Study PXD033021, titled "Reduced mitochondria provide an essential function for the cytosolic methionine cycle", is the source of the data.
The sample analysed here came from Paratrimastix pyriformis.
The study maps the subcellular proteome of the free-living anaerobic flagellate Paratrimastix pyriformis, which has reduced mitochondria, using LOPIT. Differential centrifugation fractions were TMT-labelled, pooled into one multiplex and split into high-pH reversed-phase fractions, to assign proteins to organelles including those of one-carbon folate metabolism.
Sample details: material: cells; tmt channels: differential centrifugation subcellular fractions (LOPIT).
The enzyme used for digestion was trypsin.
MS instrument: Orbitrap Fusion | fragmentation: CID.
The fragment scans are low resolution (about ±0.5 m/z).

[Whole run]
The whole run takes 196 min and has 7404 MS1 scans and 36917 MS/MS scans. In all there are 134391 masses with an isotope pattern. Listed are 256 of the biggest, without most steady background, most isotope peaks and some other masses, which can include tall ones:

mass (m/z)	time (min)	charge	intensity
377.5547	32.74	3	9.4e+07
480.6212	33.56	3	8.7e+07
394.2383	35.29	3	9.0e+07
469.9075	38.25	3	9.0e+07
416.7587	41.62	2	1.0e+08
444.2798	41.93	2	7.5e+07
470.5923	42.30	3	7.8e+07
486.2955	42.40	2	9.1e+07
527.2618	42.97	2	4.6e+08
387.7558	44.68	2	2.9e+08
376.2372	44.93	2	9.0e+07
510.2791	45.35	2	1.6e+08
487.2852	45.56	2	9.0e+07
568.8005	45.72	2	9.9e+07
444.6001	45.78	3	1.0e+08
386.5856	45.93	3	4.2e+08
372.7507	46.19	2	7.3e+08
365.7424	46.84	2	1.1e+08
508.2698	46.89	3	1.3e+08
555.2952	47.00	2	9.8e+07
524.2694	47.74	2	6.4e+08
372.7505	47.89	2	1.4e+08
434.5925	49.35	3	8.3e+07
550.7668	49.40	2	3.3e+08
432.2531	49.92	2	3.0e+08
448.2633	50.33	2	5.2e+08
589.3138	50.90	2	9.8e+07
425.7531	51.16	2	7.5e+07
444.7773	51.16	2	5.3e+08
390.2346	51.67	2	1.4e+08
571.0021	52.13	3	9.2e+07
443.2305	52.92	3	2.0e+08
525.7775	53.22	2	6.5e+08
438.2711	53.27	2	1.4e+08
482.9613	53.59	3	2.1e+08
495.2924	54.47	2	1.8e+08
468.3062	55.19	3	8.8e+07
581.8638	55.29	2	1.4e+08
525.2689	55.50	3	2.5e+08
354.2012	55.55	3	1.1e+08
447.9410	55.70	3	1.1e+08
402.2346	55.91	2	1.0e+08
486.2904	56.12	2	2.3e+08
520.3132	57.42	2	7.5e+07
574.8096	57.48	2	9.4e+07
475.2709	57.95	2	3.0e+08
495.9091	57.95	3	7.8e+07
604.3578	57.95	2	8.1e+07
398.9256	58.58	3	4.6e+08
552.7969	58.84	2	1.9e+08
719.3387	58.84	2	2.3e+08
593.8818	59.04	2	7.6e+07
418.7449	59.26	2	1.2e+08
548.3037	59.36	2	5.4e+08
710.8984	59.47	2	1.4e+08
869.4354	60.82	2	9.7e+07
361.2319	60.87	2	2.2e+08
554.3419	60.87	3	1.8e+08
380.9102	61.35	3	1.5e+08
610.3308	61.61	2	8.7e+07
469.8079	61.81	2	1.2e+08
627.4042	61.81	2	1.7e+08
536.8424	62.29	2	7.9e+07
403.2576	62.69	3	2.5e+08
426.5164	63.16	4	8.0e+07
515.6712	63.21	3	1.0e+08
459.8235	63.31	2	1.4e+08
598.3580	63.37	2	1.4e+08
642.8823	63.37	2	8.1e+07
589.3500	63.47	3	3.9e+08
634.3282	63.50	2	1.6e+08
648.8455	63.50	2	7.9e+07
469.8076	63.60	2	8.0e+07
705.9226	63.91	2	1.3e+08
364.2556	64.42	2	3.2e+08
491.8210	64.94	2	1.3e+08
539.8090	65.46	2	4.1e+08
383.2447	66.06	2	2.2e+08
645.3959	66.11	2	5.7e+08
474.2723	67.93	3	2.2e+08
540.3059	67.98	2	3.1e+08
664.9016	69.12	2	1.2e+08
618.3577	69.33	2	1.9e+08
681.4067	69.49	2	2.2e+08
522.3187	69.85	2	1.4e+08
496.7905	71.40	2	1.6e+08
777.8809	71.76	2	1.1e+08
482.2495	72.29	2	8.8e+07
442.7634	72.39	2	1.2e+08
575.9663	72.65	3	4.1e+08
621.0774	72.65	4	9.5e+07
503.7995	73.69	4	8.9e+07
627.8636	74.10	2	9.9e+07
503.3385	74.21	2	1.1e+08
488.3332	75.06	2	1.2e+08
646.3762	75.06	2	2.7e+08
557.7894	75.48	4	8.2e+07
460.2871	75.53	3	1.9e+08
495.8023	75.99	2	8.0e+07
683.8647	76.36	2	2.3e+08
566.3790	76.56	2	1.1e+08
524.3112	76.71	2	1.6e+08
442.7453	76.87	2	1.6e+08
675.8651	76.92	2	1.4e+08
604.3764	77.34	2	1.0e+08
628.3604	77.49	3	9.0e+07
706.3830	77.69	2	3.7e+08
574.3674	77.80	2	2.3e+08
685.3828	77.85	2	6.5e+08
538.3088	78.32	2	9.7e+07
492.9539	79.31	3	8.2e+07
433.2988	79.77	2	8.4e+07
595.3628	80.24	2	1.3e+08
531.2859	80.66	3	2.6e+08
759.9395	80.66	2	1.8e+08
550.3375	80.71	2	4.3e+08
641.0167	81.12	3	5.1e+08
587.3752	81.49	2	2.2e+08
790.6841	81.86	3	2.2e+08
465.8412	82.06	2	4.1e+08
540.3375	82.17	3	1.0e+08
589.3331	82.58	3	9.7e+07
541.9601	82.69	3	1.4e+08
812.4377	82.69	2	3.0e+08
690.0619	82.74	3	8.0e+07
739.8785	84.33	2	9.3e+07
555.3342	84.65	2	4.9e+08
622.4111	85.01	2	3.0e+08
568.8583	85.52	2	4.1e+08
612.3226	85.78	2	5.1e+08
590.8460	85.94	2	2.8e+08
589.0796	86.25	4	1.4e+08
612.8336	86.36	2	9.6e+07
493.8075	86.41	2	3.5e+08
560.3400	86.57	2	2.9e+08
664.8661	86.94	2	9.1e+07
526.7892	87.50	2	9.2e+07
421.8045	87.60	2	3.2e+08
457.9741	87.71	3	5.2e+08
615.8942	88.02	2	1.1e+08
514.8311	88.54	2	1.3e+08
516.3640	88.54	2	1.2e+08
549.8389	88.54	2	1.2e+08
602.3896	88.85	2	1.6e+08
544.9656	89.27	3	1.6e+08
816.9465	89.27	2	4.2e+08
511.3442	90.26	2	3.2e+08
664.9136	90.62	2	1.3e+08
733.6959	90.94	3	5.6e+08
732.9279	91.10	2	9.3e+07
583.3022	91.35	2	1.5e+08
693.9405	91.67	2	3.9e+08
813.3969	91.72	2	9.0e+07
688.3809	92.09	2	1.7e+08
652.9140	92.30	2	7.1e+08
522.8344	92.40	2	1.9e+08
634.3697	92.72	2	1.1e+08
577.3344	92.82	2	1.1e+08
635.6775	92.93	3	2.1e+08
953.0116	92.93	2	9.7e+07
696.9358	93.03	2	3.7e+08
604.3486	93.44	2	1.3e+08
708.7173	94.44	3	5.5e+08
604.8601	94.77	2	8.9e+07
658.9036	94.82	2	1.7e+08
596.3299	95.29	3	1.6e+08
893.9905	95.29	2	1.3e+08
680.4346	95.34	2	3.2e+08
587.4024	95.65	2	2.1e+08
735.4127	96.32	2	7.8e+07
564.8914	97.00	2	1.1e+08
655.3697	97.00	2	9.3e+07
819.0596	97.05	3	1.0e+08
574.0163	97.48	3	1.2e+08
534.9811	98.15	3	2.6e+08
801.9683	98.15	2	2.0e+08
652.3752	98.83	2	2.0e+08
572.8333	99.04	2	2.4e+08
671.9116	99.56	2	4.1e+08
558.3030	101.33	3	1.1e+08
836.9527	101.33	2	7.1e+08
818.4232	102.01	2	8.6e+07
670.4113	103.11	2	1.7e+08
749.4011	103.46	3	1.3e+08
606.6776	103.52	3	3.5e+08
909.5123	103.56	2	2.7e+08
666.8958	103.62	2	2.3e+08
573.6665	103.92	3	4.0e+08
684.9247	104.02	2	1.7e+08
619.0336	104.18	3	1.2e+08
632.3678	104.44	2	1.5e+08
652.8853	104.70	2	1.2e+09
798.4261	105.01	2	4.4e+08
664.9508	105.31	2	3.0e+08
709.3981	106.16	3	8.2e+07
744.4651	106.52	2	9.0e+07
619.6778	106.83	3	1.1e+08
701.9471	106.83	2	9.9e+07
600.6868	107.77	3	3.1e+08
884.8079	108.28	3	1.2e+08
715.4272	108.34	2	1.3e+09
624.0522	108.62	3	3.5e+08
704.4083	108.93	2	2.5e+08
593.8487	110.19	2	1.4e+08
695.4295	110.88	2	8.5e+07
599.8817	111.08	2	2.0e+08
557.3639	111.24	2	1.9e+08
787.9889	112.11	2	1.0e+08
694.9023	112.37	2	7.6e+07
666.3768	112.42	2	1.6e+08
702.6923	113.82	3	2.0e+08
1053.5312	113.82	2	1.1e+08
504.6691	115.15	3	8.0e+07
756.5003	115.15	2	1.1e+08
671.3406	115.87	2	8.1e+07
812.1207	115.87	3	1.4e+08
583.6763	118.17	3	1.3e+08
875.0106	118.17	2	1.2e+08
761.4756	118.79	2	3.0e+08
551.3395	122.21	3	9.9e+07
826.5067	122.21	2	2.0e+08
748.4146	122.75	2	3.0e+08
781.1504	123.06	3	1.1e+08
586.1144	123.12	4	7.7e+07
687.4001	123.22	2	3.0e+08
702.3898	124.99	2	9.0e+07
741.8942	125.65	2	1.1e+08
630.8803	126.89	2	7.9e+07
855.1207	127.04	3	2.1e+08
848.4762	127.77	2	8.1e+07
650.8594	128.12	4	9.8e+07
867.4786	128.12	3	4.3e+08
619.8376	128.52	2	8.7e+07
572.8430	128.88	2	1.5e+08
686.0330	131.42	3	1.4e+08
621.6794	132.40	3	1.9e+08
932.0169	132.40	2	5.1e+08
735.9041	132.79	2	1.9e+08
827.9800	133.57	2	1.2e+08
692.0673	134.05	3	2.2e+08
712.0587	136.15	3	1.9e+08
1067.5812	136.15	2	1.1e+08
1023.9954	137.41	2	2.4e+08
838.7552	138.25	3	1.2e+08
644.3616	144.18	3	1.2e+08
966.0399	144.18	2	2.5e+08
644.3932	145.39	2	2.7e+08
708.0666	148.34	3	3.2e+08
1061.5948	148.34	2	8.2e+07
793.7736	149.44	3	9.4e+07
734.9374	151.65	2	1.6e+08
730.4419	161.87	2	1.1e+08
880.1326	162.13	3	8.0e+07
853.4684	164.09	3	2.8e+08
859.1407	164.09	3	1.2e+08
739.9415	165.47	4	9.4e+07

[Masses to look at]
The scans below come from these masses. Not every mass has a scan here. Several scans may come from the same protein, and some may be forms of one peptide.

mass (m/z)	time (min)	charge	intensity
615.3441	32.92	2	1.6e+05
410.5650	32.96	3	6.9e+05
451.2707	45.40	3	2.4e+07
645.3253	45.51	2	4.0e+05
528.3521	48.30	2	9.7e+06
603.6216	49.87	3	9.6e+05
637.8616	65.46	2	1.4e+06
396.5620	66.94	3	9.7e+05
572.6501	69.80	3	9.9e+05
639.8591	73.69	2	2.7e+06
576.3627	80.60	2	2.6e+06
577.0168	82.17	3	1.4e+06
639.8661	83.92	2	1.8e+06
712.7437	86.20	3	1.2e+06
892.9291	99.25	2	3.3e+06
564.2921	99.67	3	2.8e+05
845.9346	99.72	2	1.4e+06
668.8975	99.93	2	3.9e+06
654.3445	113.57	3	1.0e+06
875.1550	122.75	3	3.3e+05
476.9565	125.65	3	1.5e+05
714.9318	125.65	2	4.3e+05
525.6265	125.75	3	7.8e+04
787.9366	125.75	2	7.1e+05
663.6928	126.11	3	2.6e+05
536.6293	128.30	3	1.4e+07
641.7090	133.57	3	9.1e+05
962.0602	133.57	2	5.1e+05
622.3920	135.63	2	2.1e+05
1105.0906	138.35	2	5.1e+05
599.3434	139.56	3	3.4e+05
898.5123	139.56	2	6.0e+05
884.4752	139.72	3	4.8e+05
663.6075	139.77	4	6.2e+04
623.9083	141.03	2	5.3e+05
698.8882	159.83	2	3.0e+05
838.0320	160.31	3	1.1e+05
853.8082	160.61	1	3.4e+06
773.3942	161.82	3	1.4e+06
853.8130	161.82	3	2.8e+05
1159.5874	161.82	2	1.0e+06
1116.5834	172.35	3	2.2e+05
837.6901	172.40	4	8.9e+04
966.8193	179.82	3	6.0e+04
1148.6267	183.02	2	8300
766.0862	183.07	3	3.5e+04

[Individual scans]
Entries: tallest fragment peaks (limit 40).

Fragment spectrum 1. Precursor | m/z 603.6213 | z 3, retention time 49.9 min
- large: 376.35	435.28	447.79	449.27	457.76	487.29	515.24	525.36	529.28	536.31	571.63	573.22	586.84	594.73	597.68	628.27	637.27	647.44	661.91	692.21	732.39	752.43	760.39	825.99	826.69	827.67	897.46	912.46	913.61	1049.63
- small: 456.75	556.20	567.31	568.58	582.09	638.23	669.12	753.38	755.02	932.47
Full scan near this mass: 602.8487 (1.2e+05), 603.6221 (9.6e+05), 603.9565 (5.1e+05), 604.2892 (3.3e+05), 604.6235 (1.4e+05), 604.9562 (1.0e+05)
Best hit: [+229.1629]-AADC[+57.0215]IHC[+57.0215]DTC[+57.0215]K[+229.1629] (confidence 99%)
Peak identities:
376.35 → y1+
447.79 → y5-H2O++
449.27 → b6++
456.75 → y5++
487.29 → b3+
525.36 → y6++
529.28 → b7++
536.31 → y2+
582.09 → y7++
586.84 → b8++
597.68 → precursor-H2O+++
628.27 → b9-H2O++
637.27 → b9++ or y3+
647.44 → b4+
661.91 → y8++
752.43 → y4+
753.38 → y4+ M+1
755.02 → y10++
760.39 → b5+
897.46 → b6+
912.46 → y5+
913.61 → y5+ M+1
1049.63 → y6+

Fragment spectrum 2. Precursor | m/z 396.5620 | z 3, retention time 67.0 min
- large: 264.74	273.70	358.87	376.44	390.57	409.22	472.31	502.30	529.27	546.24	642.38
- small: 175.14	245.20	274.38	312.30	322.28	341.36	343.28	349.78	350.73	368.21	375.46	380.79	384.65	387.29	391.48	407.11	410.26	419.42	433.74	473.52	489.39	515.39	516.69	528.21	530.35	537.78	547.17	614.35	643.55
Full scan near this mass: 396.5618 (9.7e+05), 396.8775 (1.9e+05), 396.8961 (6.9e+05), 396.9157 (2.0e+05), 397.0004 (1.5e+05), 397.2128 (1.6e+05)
Best hit: [+229.1629]-IEGLHSFR (confidence 98%)
Peak identities:
175.14 → y1+
264.74 → y4-H2O++
273.70 → y4++
322.28 → y2+
343.28 → b1+
358.87 → y6++
409.22 → y3+
410.26 → y3+ M+1
433.74 → b6++
472.31 → b2+
529.27 → b3+
530.35 → b3+ M+1
546.24 → y4+
547.17 → y4+ M+1
642.38 → b4+
643.55 → b4+ M+1

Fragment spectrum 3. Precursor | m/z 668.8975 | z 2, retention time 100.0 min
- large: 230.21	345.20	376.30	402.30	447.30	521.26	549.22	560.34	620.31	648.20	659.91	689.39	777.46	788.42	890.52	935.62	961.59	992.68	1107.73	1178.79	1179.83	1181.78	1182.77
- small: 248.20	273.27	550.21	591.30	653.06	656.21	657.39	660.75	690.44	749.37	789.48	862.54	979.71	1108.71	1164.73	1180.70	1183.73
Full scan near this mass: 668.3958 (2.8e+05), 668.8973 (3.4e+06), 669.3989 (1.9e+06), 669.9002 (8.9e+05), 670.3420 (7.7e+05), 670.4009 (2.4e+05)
Best hit: [+229.1629]-EAFAELAK[+229.1629] (confidence 55%)
Peak identities:
345.20 → y4++
376.30 → y1+
402.30 → a2+
447.30 → y2+
549.22 → a3+
560.34 → y3+
620.31 → a4+
648.20 → b4+
659.91 → precursor-H2O++
689.39 → y4+
690.44 → y4+ M+1
749.37 → a5+
777.46 → b5+
862.54 → a6+
890.52 → b6+
961.59 → b7+

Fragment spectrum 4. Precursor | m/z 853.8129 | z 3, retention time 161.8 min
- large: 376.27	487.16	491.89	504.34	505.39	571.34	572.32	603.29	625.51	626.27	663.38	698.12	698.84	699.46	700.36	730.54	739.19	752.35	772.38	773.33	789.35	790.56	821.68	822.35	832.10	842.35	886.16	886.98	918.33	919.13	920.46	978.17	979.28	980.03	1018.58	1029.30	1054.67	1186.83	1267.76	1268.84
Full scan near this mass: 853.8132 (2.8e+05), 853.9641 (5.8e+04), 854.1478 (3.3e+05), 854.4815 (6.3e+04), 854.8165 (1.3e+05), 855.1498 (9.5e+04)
Best hit: [+229.1629]-VEIPQEGATLGAFVEWVQK[+229.1629] (confidence 90%)
Peak identities:
376.27 → y1+
491.89 → b7++
504.34 → y2+
505.39 → y2+ M+1
571.34 → b3+
603.29 → y3+
625.51 → b10-H2O++
698.84 → b12++
772.38 → b13++
789.35 → y12++ or y4+
821.68 → b14++
886.16 → b15++
1267.76 → b10+

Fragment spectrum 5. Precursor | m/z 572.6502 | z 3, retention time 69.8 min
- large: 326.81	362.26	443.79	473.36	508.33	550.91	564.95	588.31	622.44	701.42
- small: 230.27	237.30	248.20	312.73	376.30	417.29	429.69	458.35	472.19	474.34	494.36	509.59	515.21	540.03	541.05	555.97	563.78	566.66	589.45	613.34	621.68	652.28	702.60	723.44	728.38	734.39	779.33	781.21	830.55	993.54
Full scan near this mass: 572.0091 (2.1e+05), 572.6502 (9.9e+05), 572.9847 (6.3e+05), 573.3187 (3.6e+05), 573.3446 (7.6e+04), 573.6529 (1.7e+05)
Best hit: [+229.1629]-VEGHAYEIDPK[+229.1629] (confidence 99%)
Peak identities:
326.81 → b4++
362.26 → b5++
376.30 → y1+
443.79 → b6++
458.35 → b2+
473.36 → y2+
474.34 → y2+ M+1
508.33 → b7++
515.21 → b3+
564.95 → b8++
566.66 → precursor-H2O+++
588.31 → y3+
589.45 → y3+ M+1
613.34 → b9-H2O++
622.44 → b9++
652.28 → b4+
701.42 → y4+
702.60 → y4+ M+1
723.44 → b5+
830.55 → y5+
993.54 → y6+

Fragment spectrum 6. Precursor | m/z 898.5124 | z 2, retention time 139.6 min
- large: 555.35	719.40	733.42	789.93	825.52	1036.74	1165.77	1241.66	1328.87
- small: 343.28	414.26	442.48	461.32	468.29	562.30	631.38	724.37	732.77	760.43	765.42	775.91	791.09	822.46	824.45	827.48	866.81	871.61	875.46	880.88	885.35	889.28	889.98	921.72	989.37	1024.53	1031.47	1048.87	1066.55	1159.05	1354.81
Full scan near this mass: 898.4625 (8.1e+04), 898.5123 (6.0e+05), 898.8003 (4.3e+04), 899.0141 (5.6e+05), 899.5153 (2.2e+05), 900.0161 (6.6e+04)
Best hit: [+229.1629]-IVLPIGVDEYHIAQ (confidence 99%)
Peak identities:
343.28 → b1+
442.48 → b2+
468.29 → y4+
555.35 → b3+
631.38 → y5+
733.42 → b11++
760.43 → y6+
789.93 → b12++
825.52 → b13++
875.46 → y7+
921.72 → b7+
1031.47 → y9+
1036.74 → b8+
1165.77 → b9+
1241.66 → y11+
1328.87 → b10+
1354.81 → y12+

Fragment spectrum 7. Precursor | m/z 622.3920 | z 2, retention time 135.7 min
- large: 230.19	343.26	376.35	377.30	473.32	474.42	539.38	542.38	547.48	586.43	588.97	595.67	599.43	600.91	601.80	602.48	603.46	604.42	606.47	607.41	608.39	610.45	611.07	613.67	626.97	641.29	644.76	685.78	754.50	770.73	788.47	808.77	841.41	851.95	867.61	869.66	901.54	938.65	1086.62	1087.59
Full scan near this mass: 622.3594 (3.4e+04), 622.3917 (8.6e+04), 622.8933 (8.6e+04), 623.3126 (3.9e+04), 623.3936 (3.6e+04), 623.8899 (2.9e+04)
Best hit: [+229.1629]-LLGQLLAMR (confidence 85%)
Peak identities:
343.26 → b1+
377.30 → y3+
613.67 → precursor-H2O++
641.29 → b4+
754.50 → b5+
788.47 → y7+
867.61 → b6+
901.54 → y8+
938.65 → b7+

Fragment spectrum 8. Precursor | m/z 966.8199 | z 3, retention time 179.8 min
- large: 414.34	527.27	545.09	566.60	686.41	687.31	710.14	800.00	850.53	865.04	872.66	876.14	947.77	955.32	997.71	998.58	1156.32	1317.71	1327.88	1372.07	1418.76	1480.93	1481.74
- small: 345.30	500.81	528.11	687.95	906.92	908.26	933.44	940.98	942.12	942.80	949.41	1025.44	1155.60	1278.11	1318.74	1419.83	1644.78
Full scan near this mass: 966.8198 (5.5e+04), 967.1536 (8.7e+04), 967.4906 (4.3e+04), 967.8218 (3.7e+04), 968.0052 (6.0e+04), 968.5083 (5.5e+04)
Best hit: [+229.1629]-DYLYSFLGETPEVSAFYNDLVAR (confidence 90%)
Peak identities:
566.60 → b7++
710.14 → b10++
850.53 → y7+
872.66 → b13++
906.92 → b14-H2O++
940.98 → y17++
942.80 → b15-H2O++
997.71 → y8+
998.58 → y8+ M+1
1025.44 → b16++
1155.60 → y10+
1317.71 → b9+
1318.74 → b9+ M+1
1418.76 → b10+
1419.83 → b10+ M+1
1480.93 → y13+
1481.74 → y13+ M+1
1644.78 → b12+

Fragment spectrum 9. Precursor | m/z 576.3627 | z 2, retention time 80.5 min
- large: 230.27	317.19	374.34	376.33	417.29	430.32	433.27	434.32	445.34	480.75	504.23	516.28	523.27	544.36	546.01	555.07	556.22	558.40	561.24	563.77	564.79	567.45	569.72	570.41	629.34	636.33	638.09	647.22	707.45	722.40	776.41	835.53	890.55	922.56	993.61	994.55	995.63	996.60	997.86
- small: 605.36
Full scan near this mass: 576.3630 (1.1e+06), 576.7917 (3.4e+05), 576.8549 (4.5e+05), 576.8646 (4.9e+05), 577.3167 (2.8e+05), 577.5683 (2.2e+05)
Best hit: [+229.1629]-SGAALFK[+229.1629] (confidence 99%)
Peak identities:
317.19 → b1+
374.34 → b2+
376.33 → y1+
417.29 → a3+
445.34 → b3+
516.28 → b4+
523.27 → y2+
567.45 → precursor-H2O++
629.34 → b5+
636.33 → y3+
707.45 → y4+
776.41 → b6+
835.53 → y6+

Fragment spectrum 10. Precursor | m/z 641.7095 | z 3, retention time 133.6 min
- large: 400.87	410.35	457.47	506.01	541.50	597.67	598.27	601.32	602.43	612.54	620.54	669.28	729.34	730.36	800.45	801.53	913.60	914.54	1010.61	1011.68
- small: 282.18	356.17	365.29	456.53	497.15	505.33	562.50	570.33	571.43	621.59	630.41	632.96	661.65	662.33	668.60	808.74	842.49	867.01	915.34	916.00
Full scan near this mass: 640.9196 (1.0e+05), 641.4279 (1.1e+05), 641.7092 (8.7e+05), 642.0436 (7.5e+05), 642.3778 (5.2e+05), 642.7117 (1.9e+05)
Best hit: [+229.1629]-VLDTAALPALQPTLDR (confidence 99%)
Peak identities:
400.87 → b6++
457.47 → y8++
506.01 → y9++ or b8++
541.50 → b9++
562.50 → y10++
597.67 → y11++ or b10++
601.32 → y5+
602.43 → y5+ M+1
630.41 → a4+
729.34 → y6+
730.36 → y6+ M+1
800.45 → b6+
801.53 → b6+ M+1
842.49 → y7+
913.60 → b7+ or y8+
1010.61 → y9+ or b8+

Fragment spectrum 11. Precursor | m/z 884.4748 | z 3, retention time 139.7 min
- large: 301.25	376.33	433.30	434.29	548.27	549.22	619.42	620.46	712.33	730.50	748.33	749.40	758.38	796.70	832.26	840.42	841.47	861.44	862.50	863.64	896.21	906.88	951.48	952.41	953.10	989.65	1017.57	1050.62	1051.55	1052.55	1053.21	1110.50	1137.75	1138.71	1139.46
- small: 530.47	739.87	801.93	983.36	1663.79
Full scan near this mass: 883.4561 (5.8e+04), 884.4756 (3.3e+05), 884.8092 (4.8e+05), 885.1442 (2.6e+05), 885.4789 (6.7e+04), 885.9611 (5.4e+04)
Best hit: [+229.1629]-APWQQPLSPEDLAQLEADGK[+229.1629] (confidence 99%)
Peak identities:
301.25 → b1+
376.33 → y1+
433.30 → y2+
434.29 → y2+ M+1
548.27 → y3+
549.22 → y3+ M+1
619.42 → y4+
620.46 → y4+ M+1
712.33 → b4+
730.50 → y5-H2O+
739.87 → b11++
748.33 → y5+
749.40 → y5+ M+1
758.38 → y12++
796.70 → b12++
832.26 → b13++
840.42 → b5+
841.47 → b5+ M+1
861.44 → y6+
862.50 → y6+ M+1
896.21 → b14++
906.88 → y15++
952.41 → b15++
989.65 → y7+
1050.62 → b7+
1110.50 → b18++
1137.75 → b8+

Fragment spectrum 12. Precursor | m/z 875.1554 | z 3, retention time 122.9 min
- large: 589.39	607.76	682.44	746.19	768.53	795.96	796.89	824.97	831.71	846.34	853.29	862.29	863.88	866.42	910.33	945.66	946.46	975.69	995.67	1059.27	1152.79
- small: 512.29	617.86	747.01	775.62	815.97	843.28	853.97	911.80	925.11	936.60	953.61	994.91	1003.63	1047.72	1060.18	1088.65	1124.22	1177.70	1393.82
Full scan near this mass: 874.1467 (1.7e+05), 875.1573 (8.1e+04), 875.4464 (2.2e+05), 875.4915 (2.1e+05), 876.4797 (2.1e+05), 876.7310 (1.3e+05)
Best hit: [+229.1629]-GK[+229.1629]EVIYGSNELLSPNEFLR (confidence 60%)
Peak identities:
768.53 → b10++
775.62 → y6+
815.97 → b11-H2O++
824.97 → b11++
862.29 → y7+
925.11 → b13++
975.69 → y8+
1088.65 → y9+
1177.70 → a7+

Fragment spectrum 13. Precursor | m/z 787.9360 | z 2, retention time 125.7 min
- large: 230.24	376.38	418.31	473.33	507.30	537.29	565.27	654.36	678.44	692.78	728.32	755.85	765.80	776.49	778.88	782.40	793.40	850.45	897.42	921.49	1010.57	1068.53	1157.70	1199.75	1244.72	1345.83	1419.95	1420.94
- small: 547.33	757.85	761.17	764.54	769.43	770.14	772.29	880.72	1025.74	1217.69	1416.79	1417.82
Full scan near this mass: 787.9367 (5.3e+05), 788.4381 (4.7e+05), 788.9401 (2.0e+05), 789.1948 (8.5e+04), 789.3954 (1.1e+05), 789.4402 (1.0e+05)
Best hit: [+229.1629]-TSFLDGAFMK[+229.1629] (confidence 99%)
Peak identities:
376.38 → y1+
418.31 → b2+
507.30 → y2+
537.29 → a3+
547.33 → b3-H2O+
565.27 → b3+
654.36 → y3+
678.44 → b4+
764.54 → y5-H2O+
778.88 → precursor-H2O++
782.40 → y5+
793.40 → b5+
850.45 → b6+
897.42 → y6+
921.49 → b7+
1010.57 → y7+
1068.53 → b8+
1157.70 → y8+
1244.72 → y9+

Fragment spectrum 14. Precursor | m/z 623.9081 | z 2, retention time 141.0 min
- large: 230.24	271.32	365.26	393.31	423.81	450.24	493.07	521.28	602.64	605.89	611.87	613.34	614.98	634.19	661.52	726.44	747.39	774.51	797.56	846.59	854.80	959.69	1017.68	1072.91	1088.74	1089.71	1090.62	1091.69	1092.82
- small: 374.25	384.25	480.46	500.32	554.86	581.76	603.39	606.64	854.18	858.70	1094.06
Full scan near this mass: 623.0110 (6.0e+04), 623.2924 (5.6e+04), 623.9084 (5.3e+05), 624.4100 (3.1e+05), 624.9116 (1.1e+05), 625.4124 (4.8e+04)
Best hit: [+229.1629]-YGALLVLLR (confidence 99%)
Peak identities:
271.32 → y2-NH3+
365.26 → a1+
384.25 → y3-NH3+
393.31 → b1+
450.24 → b2+
500.32 → y4+
521.28 → b3+
613.34 → y5+
614.98 → precursor-H2O++
634.19 → b4+
726.44 → y6+
747.39 → b5+
797.56 → y7+
846.59 → b6+
854.80 → y8+
959.69 → b7+
1072.91 → b8+

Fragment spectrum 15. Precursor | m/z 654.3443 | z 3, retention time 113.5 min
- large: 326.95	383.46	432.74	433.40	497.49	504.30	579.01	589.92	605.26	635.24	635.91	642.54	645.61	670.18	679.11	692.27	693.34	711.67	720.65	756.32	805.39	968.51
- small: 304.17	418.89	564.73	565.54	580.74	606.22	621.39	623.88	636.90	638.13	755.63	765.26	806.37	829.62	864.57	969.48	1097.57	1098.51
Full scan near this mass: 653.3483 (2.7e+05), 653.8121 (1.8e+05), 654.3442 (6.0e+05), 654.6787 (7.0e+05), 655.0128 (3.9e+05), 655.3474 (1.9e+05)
Best hit: [+229.1629]-GHLDLVEYLSTAEER (confidence 99%)
Peak identities:
304.17 → y2+
326.95 → b4++
383.46 → b5++
432.74 → b6++
497.49 → b7++
504.30 → y4+
579.01 → b8++
589.92 → y10-H2O++
605.26 → y5+
606.22 → y5+ M+1
635.24 → b9++
679.11 → b10++
692.27 → y6+
693.34 → y6+ M+1
720.65 → b11-H2O++
805.39 → y7+
864.57 → b6+
968.51 → y8+
969.48 → y8+ M+1
1097.57 → y9+

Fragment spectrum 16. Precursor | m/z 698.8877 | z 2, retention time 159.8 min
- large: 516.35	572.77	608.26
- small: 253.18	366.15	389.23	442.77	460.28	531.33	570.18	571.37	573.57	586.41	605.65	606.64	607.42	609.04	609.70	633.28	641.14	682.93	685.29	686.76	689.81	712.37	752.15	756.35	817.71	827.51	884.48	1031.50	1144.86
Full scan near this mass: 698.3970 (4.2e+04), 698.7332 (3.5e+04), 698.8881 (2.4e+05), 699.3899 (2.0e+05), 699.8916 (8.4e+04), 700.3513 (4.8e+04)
Best hit: [+229.1629]-GDALVAAGFLAY (confidence 90%)
Peak identities:
366.15 → y3+
516.35 → b9++
570.18 → y5+
571.37 → y5+ M+1
641.14 → y6+
685.29 → b5+
689.81 → precursor-H2O++
712.37 → y7+
756.35 → b6+
827.51 → b7+
884.48 → b8+
1031.50 → b9+

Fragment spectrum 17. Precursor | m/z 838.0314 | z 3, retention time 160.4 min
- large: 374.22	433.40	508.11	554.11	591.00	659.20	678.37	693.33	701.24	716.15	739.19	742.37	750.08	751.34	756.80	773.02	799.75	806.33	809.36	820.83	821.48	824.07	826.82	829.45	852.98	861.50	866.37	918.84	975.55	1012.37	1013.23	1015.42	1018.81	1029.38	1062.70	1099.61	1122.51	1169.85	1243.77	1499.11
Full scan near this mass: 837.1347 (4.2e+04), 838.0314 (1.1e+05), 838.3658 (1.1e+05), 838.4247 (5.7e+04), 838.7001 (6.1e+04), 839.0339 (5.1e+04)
Best hit: [+229.1629]-QAFC[+57.0215]WMDEWYGMSMADVR (confidence 90%)
Peak identities:
591.00 → y5+
678.37 → y6+
742.37 → b9++
809.36 → y7+
824.07 → b10++
866.37 → y8+
1029.38 → y9+
1062.70 → b15++
1169.85 → b17++

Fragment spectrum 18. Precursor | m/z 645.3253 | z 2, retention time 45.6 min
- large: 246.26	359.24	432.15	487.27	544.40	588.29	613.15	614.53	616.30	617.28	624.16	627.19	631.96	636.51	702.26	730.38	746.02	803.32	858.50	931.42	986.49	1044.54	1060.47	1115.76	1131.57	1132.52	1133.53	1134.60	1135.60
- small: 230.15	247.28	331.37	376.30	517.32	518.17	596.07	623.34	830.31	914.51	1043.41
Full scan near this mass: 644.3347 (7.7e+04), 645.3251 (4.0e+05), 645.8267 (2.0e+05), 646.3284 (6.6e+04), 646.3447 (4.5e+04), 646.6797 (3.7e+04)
Best hit: [+229.1629]-EQGWQQER (confidence 99%)
Peak identities:
331.37 → a1+
359.24 → b1+
432.15 → y3+
487.27 → b2+
544.40 → b3+
636.51 → precursor-H2O++
730.38 → b4+
803.32 → y6+
858.50 → b5+
914.51 → y7-NH3+
931.42 → y7+
986.49 → b6+

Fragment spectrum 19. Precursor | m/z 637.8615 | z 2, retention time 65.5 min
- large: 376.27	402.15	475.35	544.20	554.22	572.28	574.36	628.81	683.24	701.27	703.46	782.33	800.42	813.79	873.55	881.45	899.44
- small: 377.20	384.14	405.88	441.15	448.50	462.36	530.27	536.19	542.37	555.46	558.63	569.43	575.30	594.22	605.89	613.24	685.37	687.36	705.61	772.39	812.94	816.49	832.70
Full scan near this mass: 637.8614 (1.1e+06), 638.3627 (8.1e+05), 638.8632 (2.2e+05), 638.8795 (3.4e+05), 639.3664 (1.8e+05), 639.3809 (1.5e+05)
Best hit: TGGGEGIEVVK[+229.1629] (confidence 99%)
Peak identities:
376.27 → y1+
377.20 → y1+ M+1
384.14 → b5-H2O+
402.15 → b5+
441.15 → b6-H2O+
475.35 → y2+
530.27 → y8++
554.22 → b7-H2O+
572.28 → b7+
574.36 → y3+
575.30 → y3+ M+1
628.81 → precursor-H2O++
683.24 → b8-H2O+
685.37 → y4-H2O+
701.27 → b8+
703.46 → y4+
772.39 → a9+
782.33 → b9-H2O+
800.42 → b9+
816.49 → y5+
873.55 → y6+
881.45 → b10-H2O+
899.44 → b10+

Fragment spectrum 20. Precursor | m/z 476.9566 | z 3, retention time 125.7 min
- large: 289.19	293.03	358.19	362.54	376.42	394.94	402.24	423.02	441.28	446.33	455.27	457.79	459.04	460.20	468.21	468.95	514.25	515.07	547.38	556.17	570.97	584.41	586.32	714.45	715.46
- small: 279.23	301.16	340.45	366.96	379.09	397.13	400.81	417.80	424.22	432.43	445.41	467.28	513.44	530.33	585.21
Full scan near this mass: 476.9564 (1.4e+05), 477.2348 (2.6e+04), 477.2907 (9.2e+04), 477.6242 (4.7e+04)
Best hit: [+229.1629]-ALVAMQAILNR (confidence 99%)
Peak identities:
289.19 → y2+
301.16 → b1+
358.19 → b5++ or y6++
402.24 → y3+
457.79 → b7++
513.44 → b3+
514.25 → b8++
570.97 → b9++
584.41 → b4+
586.32 → y5+
714.45 → y6+

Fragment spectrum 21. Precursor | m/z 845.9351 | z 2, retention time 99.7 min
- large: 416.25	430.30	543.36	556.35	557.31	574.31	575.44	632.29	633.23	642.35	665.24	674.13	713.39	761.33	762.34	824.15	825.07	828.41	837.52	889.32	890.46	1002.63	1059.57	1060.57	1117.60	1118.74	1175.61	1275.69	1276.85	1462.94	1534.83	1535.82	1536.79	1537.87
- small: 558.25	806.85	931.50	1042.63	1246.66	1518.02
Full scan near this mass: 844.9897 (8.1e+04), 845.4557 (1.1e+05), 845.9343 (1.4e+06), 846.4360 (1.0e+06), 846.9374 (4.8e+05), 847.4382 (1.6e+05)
Best hit: [+229.1629]-WTDEQLDQTIGR (confidence 99%)
Peak identities:
416.25 → b1+
556.35 → y5-H2O+
557.31 → y5-NH3+
558.25 → y5-NH3+ M+1
574.31 → y5+
575.44 → y5+ M+1
632.29 → b3+
633.23 → b3+ M+1
761.33 → b4+
762.34 → b4+ M+1
889.32 → b5+
1002.63 → b6+
1059.57 → y9+
1117.60 → b7+
1275.69 → y11+

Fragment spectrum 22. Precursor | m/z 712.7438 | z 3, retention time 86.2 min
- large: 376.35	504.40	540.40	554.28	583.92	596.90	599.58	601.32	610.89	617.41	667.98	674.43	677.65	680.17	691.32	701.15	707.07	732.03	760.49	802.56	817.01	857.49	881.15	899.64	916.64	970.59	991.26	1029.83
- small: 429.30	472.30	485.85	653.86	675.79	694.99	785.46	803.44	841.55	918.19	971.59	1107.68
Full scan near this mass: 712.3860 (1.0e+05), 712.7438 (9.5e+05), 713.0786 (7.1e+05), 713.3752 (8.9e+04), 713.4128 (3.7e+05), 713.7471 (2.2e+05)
Best hit: [+229.1629]-LEEQQLHINQGLQK[+229.1629] (confidence 99%)
Peak identities:
376.35 → y1+
429.30 → b5++
472.30 → b2+
485.85 → b6++
504.40 → y2+
554.28 → b7++
583.92 → y8++
601.32 → b3+
610.89 → b8++
617.41 → y3+
667.98 → b9++
674.43 → y4+
707.07 → precursor-H2O+++
732.03 → b10++
760.49 → b11++
785.46 → y5-NH3+
802.56 → y5+
803.44 → y5+ M+1
817.01 → b12++
857.49 → b5+
881.15 → b13++
899.64 → y6-NH3+
916.64 → y6+
970.59 → b6+
971.59 → b6+ M+1
1029.83 → y7+
1107.68 → b7+

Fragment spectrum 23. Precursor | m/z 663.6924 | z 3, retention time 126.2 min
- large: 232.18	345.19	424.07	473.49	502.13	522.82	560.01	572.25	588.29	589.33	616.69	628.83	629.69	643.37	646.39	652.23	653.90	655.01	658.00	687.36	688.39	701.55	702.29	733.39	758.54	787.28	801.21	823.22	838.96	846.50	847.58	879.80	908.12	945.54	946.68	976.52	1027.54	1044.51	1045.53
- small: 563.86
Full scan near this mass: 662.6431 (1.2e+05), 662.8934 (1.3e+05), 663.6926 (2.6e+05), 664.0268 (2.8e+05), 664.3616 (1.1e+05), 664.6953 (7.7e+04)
Best hit: [+229.1629]-FVGEALVGNDAVDQLGR (confidence 99%)
Peak identities:
232.18 → y2+
345.19 → y3+
473.49 → b7++ or y4+
502.13 → b8++
522.82 → y10++
572.25 → y11++
588.29 → y5+
589.33 → y5+ M+1
616.69 → b10++
628.83 → y12++
652.23 → b11++
658.00 → precursor-H2O+++
687.36 → y6+
688.39 → y6+ M+1
701.55 → b12++
733.39 → b5+
758.54 → y7+
823.22 → b14++
846.50 → b6+
847.58 → b6+ M+1
879.80 → b15++
908.12 → b16++
945.54 → b7+
1044.51 → y10+
1045.53 → y10+ M+1

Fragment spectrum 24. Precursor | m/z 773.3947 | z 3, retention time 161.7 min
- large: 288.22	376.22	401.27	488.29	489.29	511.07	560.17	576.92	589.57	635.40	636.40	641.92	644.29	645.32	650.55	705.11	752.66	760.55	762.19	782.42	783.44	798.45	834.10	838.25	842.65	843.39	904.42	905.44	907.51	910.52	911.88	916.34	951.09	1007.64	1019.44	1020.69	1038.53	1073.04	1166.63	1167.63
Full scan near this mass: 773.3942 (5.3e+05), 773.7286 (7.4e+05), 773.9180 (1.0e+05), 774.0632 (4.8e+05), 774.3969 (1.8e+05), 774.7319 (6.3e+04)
Best hit: [+229.1629]-IDGEPYDFNQQFFSLLR (confidence 99%)
Peak identities:
288.22 → y2+
401.27 → y3+
488.29 → y4+
489.29 → y4+ M+1
576.92 → y9++
635.40 → y5+
636.40 → y5+ M+1
644.29 → b4+
645.32 → b4+ M+1
650.55 → y10++
705.11 → b10++
782.42 → y6+
783.44 → y6+ M+1
838.25 → y13++
842.65 → b12++
904.42 → b6+
905.44 → b6+ M+1
910.52 → y7+
916.34 → b13++
1019.44 → b7+
1038.53 → y8+
1166.63 → b8+
1167.63 → b8+ M+1

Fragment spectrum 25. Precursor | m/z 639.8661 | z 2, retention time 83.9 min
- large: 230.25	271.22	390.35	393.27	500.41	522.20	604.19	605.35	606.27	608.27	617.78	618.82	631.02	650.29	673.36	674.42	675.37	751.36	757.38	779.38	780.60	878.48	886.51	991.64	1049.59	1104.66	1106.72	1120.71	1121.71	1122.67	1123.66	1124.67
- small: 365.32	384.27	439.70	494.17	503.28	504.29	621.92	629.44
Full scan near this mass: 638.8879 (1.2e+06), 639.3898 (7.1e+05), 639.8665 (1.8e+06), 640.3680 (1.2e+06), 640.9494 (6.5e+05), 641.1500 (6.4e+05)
Best hit: [+229.1629]-YEQEVLLR (confidence 99%)
Peak identities:
271.22 → y2-NH3+
365.32 → a1+
384.27 → y3-NH3+
393.27 → b1+
494.17 → a2+
500.41 → y4+
522.20 → b2+
629.44 → y5+
631.02 → precursor-H2O++
650.29 → b3+
751.36 → a4+
757.38 → y6+
779.38 → b4+
878.48 → b5+
886.51 → y7+
991.64 → b6+
1104.66 → b7+

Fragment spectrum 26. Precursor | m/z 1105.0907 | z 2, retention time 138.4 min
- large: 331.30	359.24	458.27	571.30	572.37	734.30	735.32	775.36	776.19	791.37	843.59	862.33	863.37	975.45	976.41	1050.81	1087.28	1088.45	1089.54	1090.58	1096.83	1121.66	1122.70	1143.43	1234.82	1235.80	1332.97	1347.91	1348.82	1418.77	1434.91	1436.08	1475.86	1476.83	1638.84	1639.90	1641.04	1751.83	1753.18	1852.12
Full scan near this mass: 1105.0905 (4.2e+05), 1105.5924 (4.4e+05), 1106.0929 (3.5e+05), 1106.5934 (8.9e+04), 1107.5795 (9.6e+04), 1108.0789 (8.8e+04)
Best hit: [+229.1629]-EVIYGSNELLSPNEFLR (confidence 99%)
Peak identities:
331.30 → a1+
359.24 → b1+
458.27 → b2+
571.30 → b3+
734.30 → b4+
735.32 → b4+ M+1
775.36 → y6+
791.37 → b5+
862.33 → y7+
975.45 → y8+
1088.45 → y9+
1121.66 → b8+
1234.82 → b9+
1235.80 → b9+ M+1
1347.91 → b10+
1348.82 → b10+ M+1
1418.77 → y12+
1434.91 → b11+
1475.86 → y13+
1638.84 → y14+
1751.83 → y15+

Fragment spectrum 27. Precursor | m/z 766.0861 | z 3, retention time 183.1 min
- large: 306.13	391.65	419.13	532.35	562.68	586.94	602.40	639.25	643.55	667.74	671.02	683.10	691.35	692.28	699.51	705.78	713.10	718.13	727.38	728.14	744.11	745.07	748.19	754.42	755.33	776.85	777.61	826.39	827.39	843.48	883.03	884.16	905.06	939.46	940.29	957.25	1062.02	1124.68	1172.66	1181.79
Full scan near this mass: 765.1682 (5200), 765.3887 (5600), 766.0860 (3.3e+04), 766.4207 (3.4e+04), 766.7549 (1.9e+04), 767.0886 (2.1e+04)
Best hit: [+229.1629]-DDAPATDAEGPALVVLLLMR (confidence 99%)
Peak identities:
306.13 → y2+
419.13 → y3+
532.35 → y4+
562.68 → y10++
586.94 → b10++
671.02 → b12++
691.35 → y13++
699.51 → b5+
727.38 → b13++ or y6-NH3+
776.85 → b14++
826.39 → b15++
843.48 → y7+
883.03 → b16++
939.46 → b17++
1062.02 → b19++
1124.68 → y10+
1172.66 → b10+
1181.79 → y11+

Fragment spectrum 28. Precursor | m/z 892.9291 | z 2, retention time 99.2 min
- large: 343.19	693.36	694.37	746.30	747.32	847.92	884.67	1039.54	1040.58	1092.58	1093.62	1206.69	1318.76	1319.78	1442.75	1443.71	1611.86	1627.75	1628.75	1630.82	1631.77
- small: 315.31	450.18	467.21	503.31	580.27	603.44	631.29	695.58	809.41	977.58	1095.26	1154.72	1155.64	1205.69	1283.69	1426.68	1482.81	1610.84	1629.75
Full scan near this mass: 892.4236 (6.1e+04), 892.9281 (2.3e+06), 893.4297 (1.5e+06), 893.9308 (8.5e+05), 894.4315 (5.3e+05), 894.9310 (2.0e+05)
Best hit: [+229.1629]-IC[+57.0215]QDC[+57.0215]ADLLYER (confidence 99%)
Peak identities:
315.31 → a1+
343.19 → b1+
450.18 → y3-NH3+
467.21 → y3+
503.31 → b2+
580.27 → y4+
603.44 → a3+
631.29 → b3+
693.36 → y5+
694.37 → y5+ M+1
746.30 → b4+
977.58 → b6+
1039.54 → y8+
1092.58 → b7+
1154.72 → y9+
1205.69 → b8+
1318.76 → b9+
1442.75 → y11+
1610.84 → b11+

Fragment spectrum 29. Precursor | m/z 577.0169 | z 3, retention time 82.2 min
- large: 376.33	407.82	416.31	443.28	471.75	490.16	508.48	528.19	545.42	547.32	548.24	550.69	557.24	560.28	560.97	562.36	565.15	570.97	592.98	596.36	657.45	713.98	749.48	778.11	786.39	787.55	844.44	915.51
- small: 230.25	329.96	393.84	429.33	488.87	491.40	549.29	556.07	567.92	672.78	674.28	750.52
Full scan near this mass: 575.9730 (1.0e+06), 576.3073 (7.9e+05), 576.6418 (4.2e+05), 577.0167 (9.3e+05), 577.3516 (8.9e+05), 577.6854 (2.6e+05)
Best hit: [+229.1629]-K[+229.1629]VQAGLEELAGR (confidence 99%)
Peak identities:
407.82 → b3++
416.31 → y4+
545.42 → y5+
570.97 → precursor-H2O+++
592.98 → b7++
657.45 → b8++
674.28 → y6+
713.98 → b9++
749.48 → b10++
778.11 → b11++
787.55 → y7+
844.44 → y8+
915.51 → y9+

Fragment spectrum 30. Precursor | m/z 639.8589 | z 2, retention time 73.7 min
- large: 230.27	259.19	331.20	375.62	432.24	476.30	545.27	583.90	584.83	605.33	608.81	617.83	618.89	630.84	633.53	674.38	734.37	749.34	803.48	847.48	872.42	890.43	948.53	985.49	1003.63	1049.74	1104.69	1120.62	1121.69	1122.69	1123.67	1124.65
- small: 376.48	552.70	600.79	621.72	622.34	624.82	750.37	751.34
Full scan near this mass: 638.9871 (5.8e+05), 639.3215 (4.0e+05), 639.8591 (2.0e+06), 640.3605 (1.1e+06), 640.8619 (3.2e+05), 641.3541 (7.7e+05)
Best hit: [+229.1629]-TTLEESLTR (confidence 99%)
Peak identities:
259.19 → y2-NH3+
331.20 → b1+
432.24 → b2+
476.30 → y4+
545.27 → b3+
605.33 → y5+
630.84 → precursor-H2O++
674.38 → b4+
734.37 → y6+
803.48 → b5+
847.48 → y7+
872.42 → b6-H2O+
890.43 → b6+
948.53 → y8+
985.49 → b7-H2O+
1003.63 → b7+
1104.69 → b8+

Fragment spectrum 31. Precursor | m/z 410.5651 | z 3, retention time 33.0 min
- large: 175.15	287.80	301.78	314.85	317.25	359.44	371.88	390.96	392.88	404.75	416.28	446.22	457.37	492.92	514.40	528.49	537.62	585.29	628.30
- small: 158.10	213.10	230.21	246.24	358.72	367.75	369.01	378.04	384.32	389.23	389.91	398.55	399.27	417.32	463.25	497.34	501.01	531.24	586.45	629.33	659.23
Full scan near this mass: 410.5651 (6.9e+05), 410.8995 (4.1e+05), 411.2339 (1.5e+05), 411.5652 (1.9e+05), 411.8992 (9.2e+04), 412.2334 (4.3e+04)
Best hit: [+229.1629]-SERPDVAAR (confidence 99%)
Peak identities:
158.10 → y1-NH3+
175.15 → y1+
246.24 → y2+
301.78 → b3++
314.85 → y6++
317.25 → y3+ or b1+
392.88 → y7++
404.75 → precursor-H2O+++
416.28 → y4+
417.32 → y4+ M+1
446.22 → b2+
457.37 → y8++ or b6++
492.92 → b7++
528.49 → b8++
531.24 → y5+
585.29 → b3-NH3+
586.45 → b3-NH3+ M+1
628.30 → y6+
629.33 → y6+ M+1

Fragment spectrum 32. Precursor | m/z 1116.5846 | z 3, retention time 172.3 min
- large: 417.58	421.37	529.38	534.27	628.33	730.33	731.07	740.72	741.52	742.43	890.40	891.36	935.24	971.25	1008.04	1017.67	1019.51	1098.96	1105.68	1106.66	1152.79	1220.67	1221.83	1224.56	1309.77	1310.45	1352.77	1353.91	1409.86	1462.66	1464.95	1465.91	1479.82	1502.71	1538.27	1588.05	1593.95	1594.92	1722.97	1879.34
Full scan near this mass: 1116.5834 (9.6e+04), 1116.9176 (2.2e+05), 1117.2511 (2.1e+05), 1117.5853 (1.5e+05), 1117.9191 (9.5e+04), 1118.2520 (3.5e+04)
Best hit: [+229.1629]-DALVIPENASLLQQFC[+57.0215]VDSQC[+57.0215]PVLFVR (confidence 99%)
Peak identities:
421.37 → y3+
529.38 → b3+
534.27 → y4+
628.33 → b4+
730.33 → y6+
740.72 → y12++
741.52 → b5+
742.43 → b5+ M+1
890.40 → y7+
891.36 → y7+ M+1
935.24 → b15++
1098.96 → y18++
1105.68 → y9+
1106.66 → y9+ M+1
1152.79 → b9+
1220.67 → y10+
1221.83 → y10+ M+1
1309.77 → b21++
1352.77 → b11+
1462.66 → y12-NH3+
1465.91 → b12+
1479.82 → y12+
1502.71 → y26++
1538.27 → b25++
1593.95 → b13+
1594.92 → b13+ M+1

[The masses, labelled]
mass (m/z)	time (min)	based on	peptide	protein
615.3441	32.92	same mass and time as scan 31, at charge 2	[+229.1629]-SERPDVAAR	Dynein heavy chain, cytoplasmic (A0ABQ8UVI2)
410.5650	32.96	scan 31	[+229.1629]-SERPDVAAR	Dynein heavy chain, cytoplasmic (A0ABQ8UVI2)
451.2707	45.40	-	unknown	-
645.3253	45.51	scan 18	[+229.1629]-EQGWQQER	Centriolar satellite-associated tubulin polyglutamylase complex regulator 1 (A0ABQ8UI17)
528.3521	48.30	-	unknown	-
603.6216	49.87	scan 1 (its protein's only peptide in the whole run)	[+229.1629]-AADC[+57.0215]IHC[+57.0215]DTC[+57.0215]K[+229.1629]	4Fe4S ferredoxin (A0ABQ8UHF8) (rests on one peptide)
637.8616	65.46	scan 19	TGGGEGIEVVK[+229.1629]	Dynein heavy chain, cytoplasmic (A0ABQ8UVI2)
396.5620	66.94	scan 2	[+229.1629]-IEGLHSFR	Dynein heavy chain, cytoplasmic (A0ABQ8UVI2)
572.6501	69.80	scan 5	[+229.1629]-VEGHAYEIDPK[+229.1629]	Dynein heavy chain, cytoplasmic (A0ABQ8UVI2)
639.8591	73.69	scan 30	[+229.1629]-TTLEESLTR	Signal recognition particle receptor subunit alpha (A0ABQ8UU29)
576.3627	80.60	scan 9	[+229.1629]-SGAALFK[+229.1629]	Dynein heavy chain, cytoplasmic (A0ABQ8UVI2)
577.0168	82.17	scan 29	[+229.1629]-K[+229.1629]VQAGLEELAGR	Dynein heavy chain, cytoplasmic (A0ABQ8UVI2)
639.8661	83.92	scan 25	[+229.1629]-YEQEVLLR	Dynein heavy chain, cytoplasmic (A0ABQ8UVI2)
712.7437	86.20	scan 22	[+229.1629]-LEEQQLHINQGLQK[+229.1629]	Dynein heavy chain, cytoplasmic (A0ABQ8UVI2)
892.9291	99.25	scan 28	[+229.1629]-IC[+57.0215]QDC[+57.0215]ADLLYER	Sec1-like protein (A0ABQ8UJK4)
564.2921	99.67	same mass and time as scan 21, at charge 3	[+229.1629]-WTDEQLDQTIGR	Dynein heavy chain, cytoplasmic (A0ABQ8UVI2)
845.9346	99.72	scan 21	[+229.1629]-WTDEQLDQTIGR	Dynein heavy chain, cytoplasmic (A0ABQ8UVI2)
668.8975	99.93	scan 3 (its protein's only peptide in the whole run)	[+229.1629]-EAFAELAK[+229.1629] (uncertain)	Protein kinase domain-containing protein (A0ABQ8UPJ7), if the peptide is right (rests on one peptide)
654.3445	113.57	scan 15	[+229.1629]-GHLDLVEYLSTAEER	Dynein heavy chain, cytoplasmic (A0ABQ8UVI2)
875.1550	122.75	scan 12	[+229.1629]-GK[+229.1629]EVIYGSNELLSPNEFLR (uncertain)	Sec1-like protein (A0ABQ8UJK4), if the peptide is right
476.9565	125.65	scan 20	[+229.1629]-ALVAMQAILNR	Dynein heavy chain, cytoplasmic (A0ABQ8UVI2)
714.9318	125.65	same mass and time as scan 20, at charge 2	[+229.1629]-ALVAMQAILNR	Dynein heavy chain, cytoplasmic (A0ABQ8UVI2)
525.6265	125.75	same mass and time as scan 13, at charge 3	[+229.1629]-TSFLDGAFMK[+229.1629]	Dynein heavy chain, cytoplasmic (A0ABQ8UVI2)
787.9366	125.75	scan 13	[+229.1629]-TSFLDGAFMK[+229.1629]	Dynein heavy chain, cytoplasmic (A0ABQ8UVI2)
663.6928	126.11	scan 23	[+229.1629]-FVGEALVGNDAVDQLGR	Signal recognition particle receptor subunit alpha (A0ABQ8UU29)
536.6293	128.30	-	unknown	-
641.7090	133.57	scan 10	[+229.1629]-VLDTAALPALQPTLDR	Dynein heavy chain, cytoplasmic (A0ABQ8UVI2)
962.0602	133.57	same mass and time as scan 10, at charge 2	[+229.1629]-VLDTAALPALQPTLDR	Dynein heavy chain, cytoplasmic (A0ABQ8UVI2)
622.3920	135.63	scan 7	[+229.1629]-LLGQLLAMR	Centriolar satellite-associated tubulin polyglutamylase complex regulator 1 (A0ABQ8UI17)
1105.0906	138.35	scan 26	[+229.1629]-EVIYGSNELLSPNEFLR	Sec1-like protein (A0ABQ8UJK4)
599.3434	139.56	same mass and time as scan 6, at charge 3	[+229.1629]-IVLPIGVDEYHIAQ	Dynein heavy chain, cytoplasmic (A0ABQ8UVI2)
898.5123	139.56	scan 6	[+229.1629]-IVLPIGVDEYHIAQ	Dynein heavy chain, cytoplasmic (A0ABQ8UVI2)
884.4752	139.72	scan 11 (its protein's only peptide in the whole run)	[+229.1629]-APWQQPLSPEDLAQLEADGK[+229.1629]	Phosphatidylinositol 3-kinase 1 (A0ABQ8UWS0) (rests on one peptide)
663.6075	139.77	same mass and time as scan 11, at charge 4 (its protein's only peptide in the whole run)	[+229.1629]-APWQQPLSPEDLAQLEADGK[+229.1629]	Phosphatidylinositol 3-kinase 1 (A0ABQ8UWS0) (rests on one peptide)
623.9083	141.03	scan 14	[+229.1629]-YGALLVLLR	RNA helicase (A0ABQ8U7N6)
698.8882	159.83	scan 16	[+229.1629]-GDALVAAGFLAY	Dynein heavy chain, cytoplasmic (A0ABQ8UVI2)
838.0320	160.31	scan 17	[+229.1629]-QAFC[+57.0215]WMDEWYGMSMADVR	Dynein heavy chain, cytoplasmic (A0ABQ8UVI2)
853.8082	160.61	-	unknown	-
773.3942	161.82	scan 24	[+229.1629]-IDGEPYDFNQQFFSLLR	Signal recognition particle receptor subunit alpha (A0ABQ8UU29)
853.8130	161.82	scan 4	[+229.1629]-VEIPQEGATLGAFVEWVQK[+229.1629]	Dynein heavy chain, cytoplasmic (A0ABQ8UVI2)
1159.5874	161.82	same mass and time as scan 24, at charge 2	[+229.1629]-IDGEPYDFNQQFFSLLR	Signal recognition particle receptor subunit alpha (A0ABQ8UU29)
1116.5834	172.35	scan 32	[+229.1629]-DALVIPENASLLQQFC[+57.0215]VDSQC[+57.0215]PVLFVR	Dynein heavy chain, cytoplasmic (A0ABQ8UVI2)
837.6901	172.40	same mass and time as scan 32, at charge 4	[+229.1629]-DALVIPENASLLQQFC[+57.0215]VDSQC[+57.0215]PVLFVR	Dynein heavy chain, cytoplasmic (A0ABQ8UVI2)
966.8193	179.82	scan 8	[+229.1629]-DYLYSFLGETPEVSAFYNDLVAR	Sec1-like protein (A0ABQ8UJK4)
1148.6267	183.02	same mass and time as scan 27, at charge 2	[+229.1629]-DDAPATDAEGPALVVLLLMR	Dynein heavy chain, cytoplasmic (A0ABQ8UVI2)
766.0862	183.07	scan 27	[+229.1629]-DDAPATDAEGPALVVLLLMR	Dynein heavy chain, cytoplasmic (A0ABQ8UVI2)

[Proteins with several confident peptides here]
- Scans 2, 4, 5, 6, 9, 10, 13, 15, 16, 17, 19, 20, 21, 22, 25, 27, 29, 31 and 32: 19 peptides of Dynein heavy chain, cytoplasmic (PAPYR_1884, A0ABQ8UVI2). These scans cover residues 28-54, 405-412, 912-918, 1321-1332, 1553-1568, 2112-2119, 2221-2231, 2457-2467, 2888-2899, 3255-3268, 3527-3538, 3567-3581, 3634-3643, 3743-3751, 4040-4059, 4368-4386, 4818-4831, 4843-4853 and 5031-5048 of its 5169 residues.
- Scans 7 and 18: 2 peptides of Centriolar satellite-associated tubulin polyglutamylase complex regulator 1 (PAPYR_6504, A0ABQ8UI17). These scans cover residues 440-447 and 804-812 of its 1328 residues.
- Scans 8, 26 and 28: 3 peptides of Sec1-like protein (PAPYR_4710, A0ABQ8UJK4). These scans cover residues 42-64, 570-581 and 1179-1195 of its 1206 residues. Scan 12 may belong here too.
- Scans 23, 24 and 30: 3 peptides of Signal recognition particle receptor subunit alpha (PAPYR_1532, A0ABQ8UU29). These scans cover residues 100-116, 443-451 and 650-666 of its 734 residues.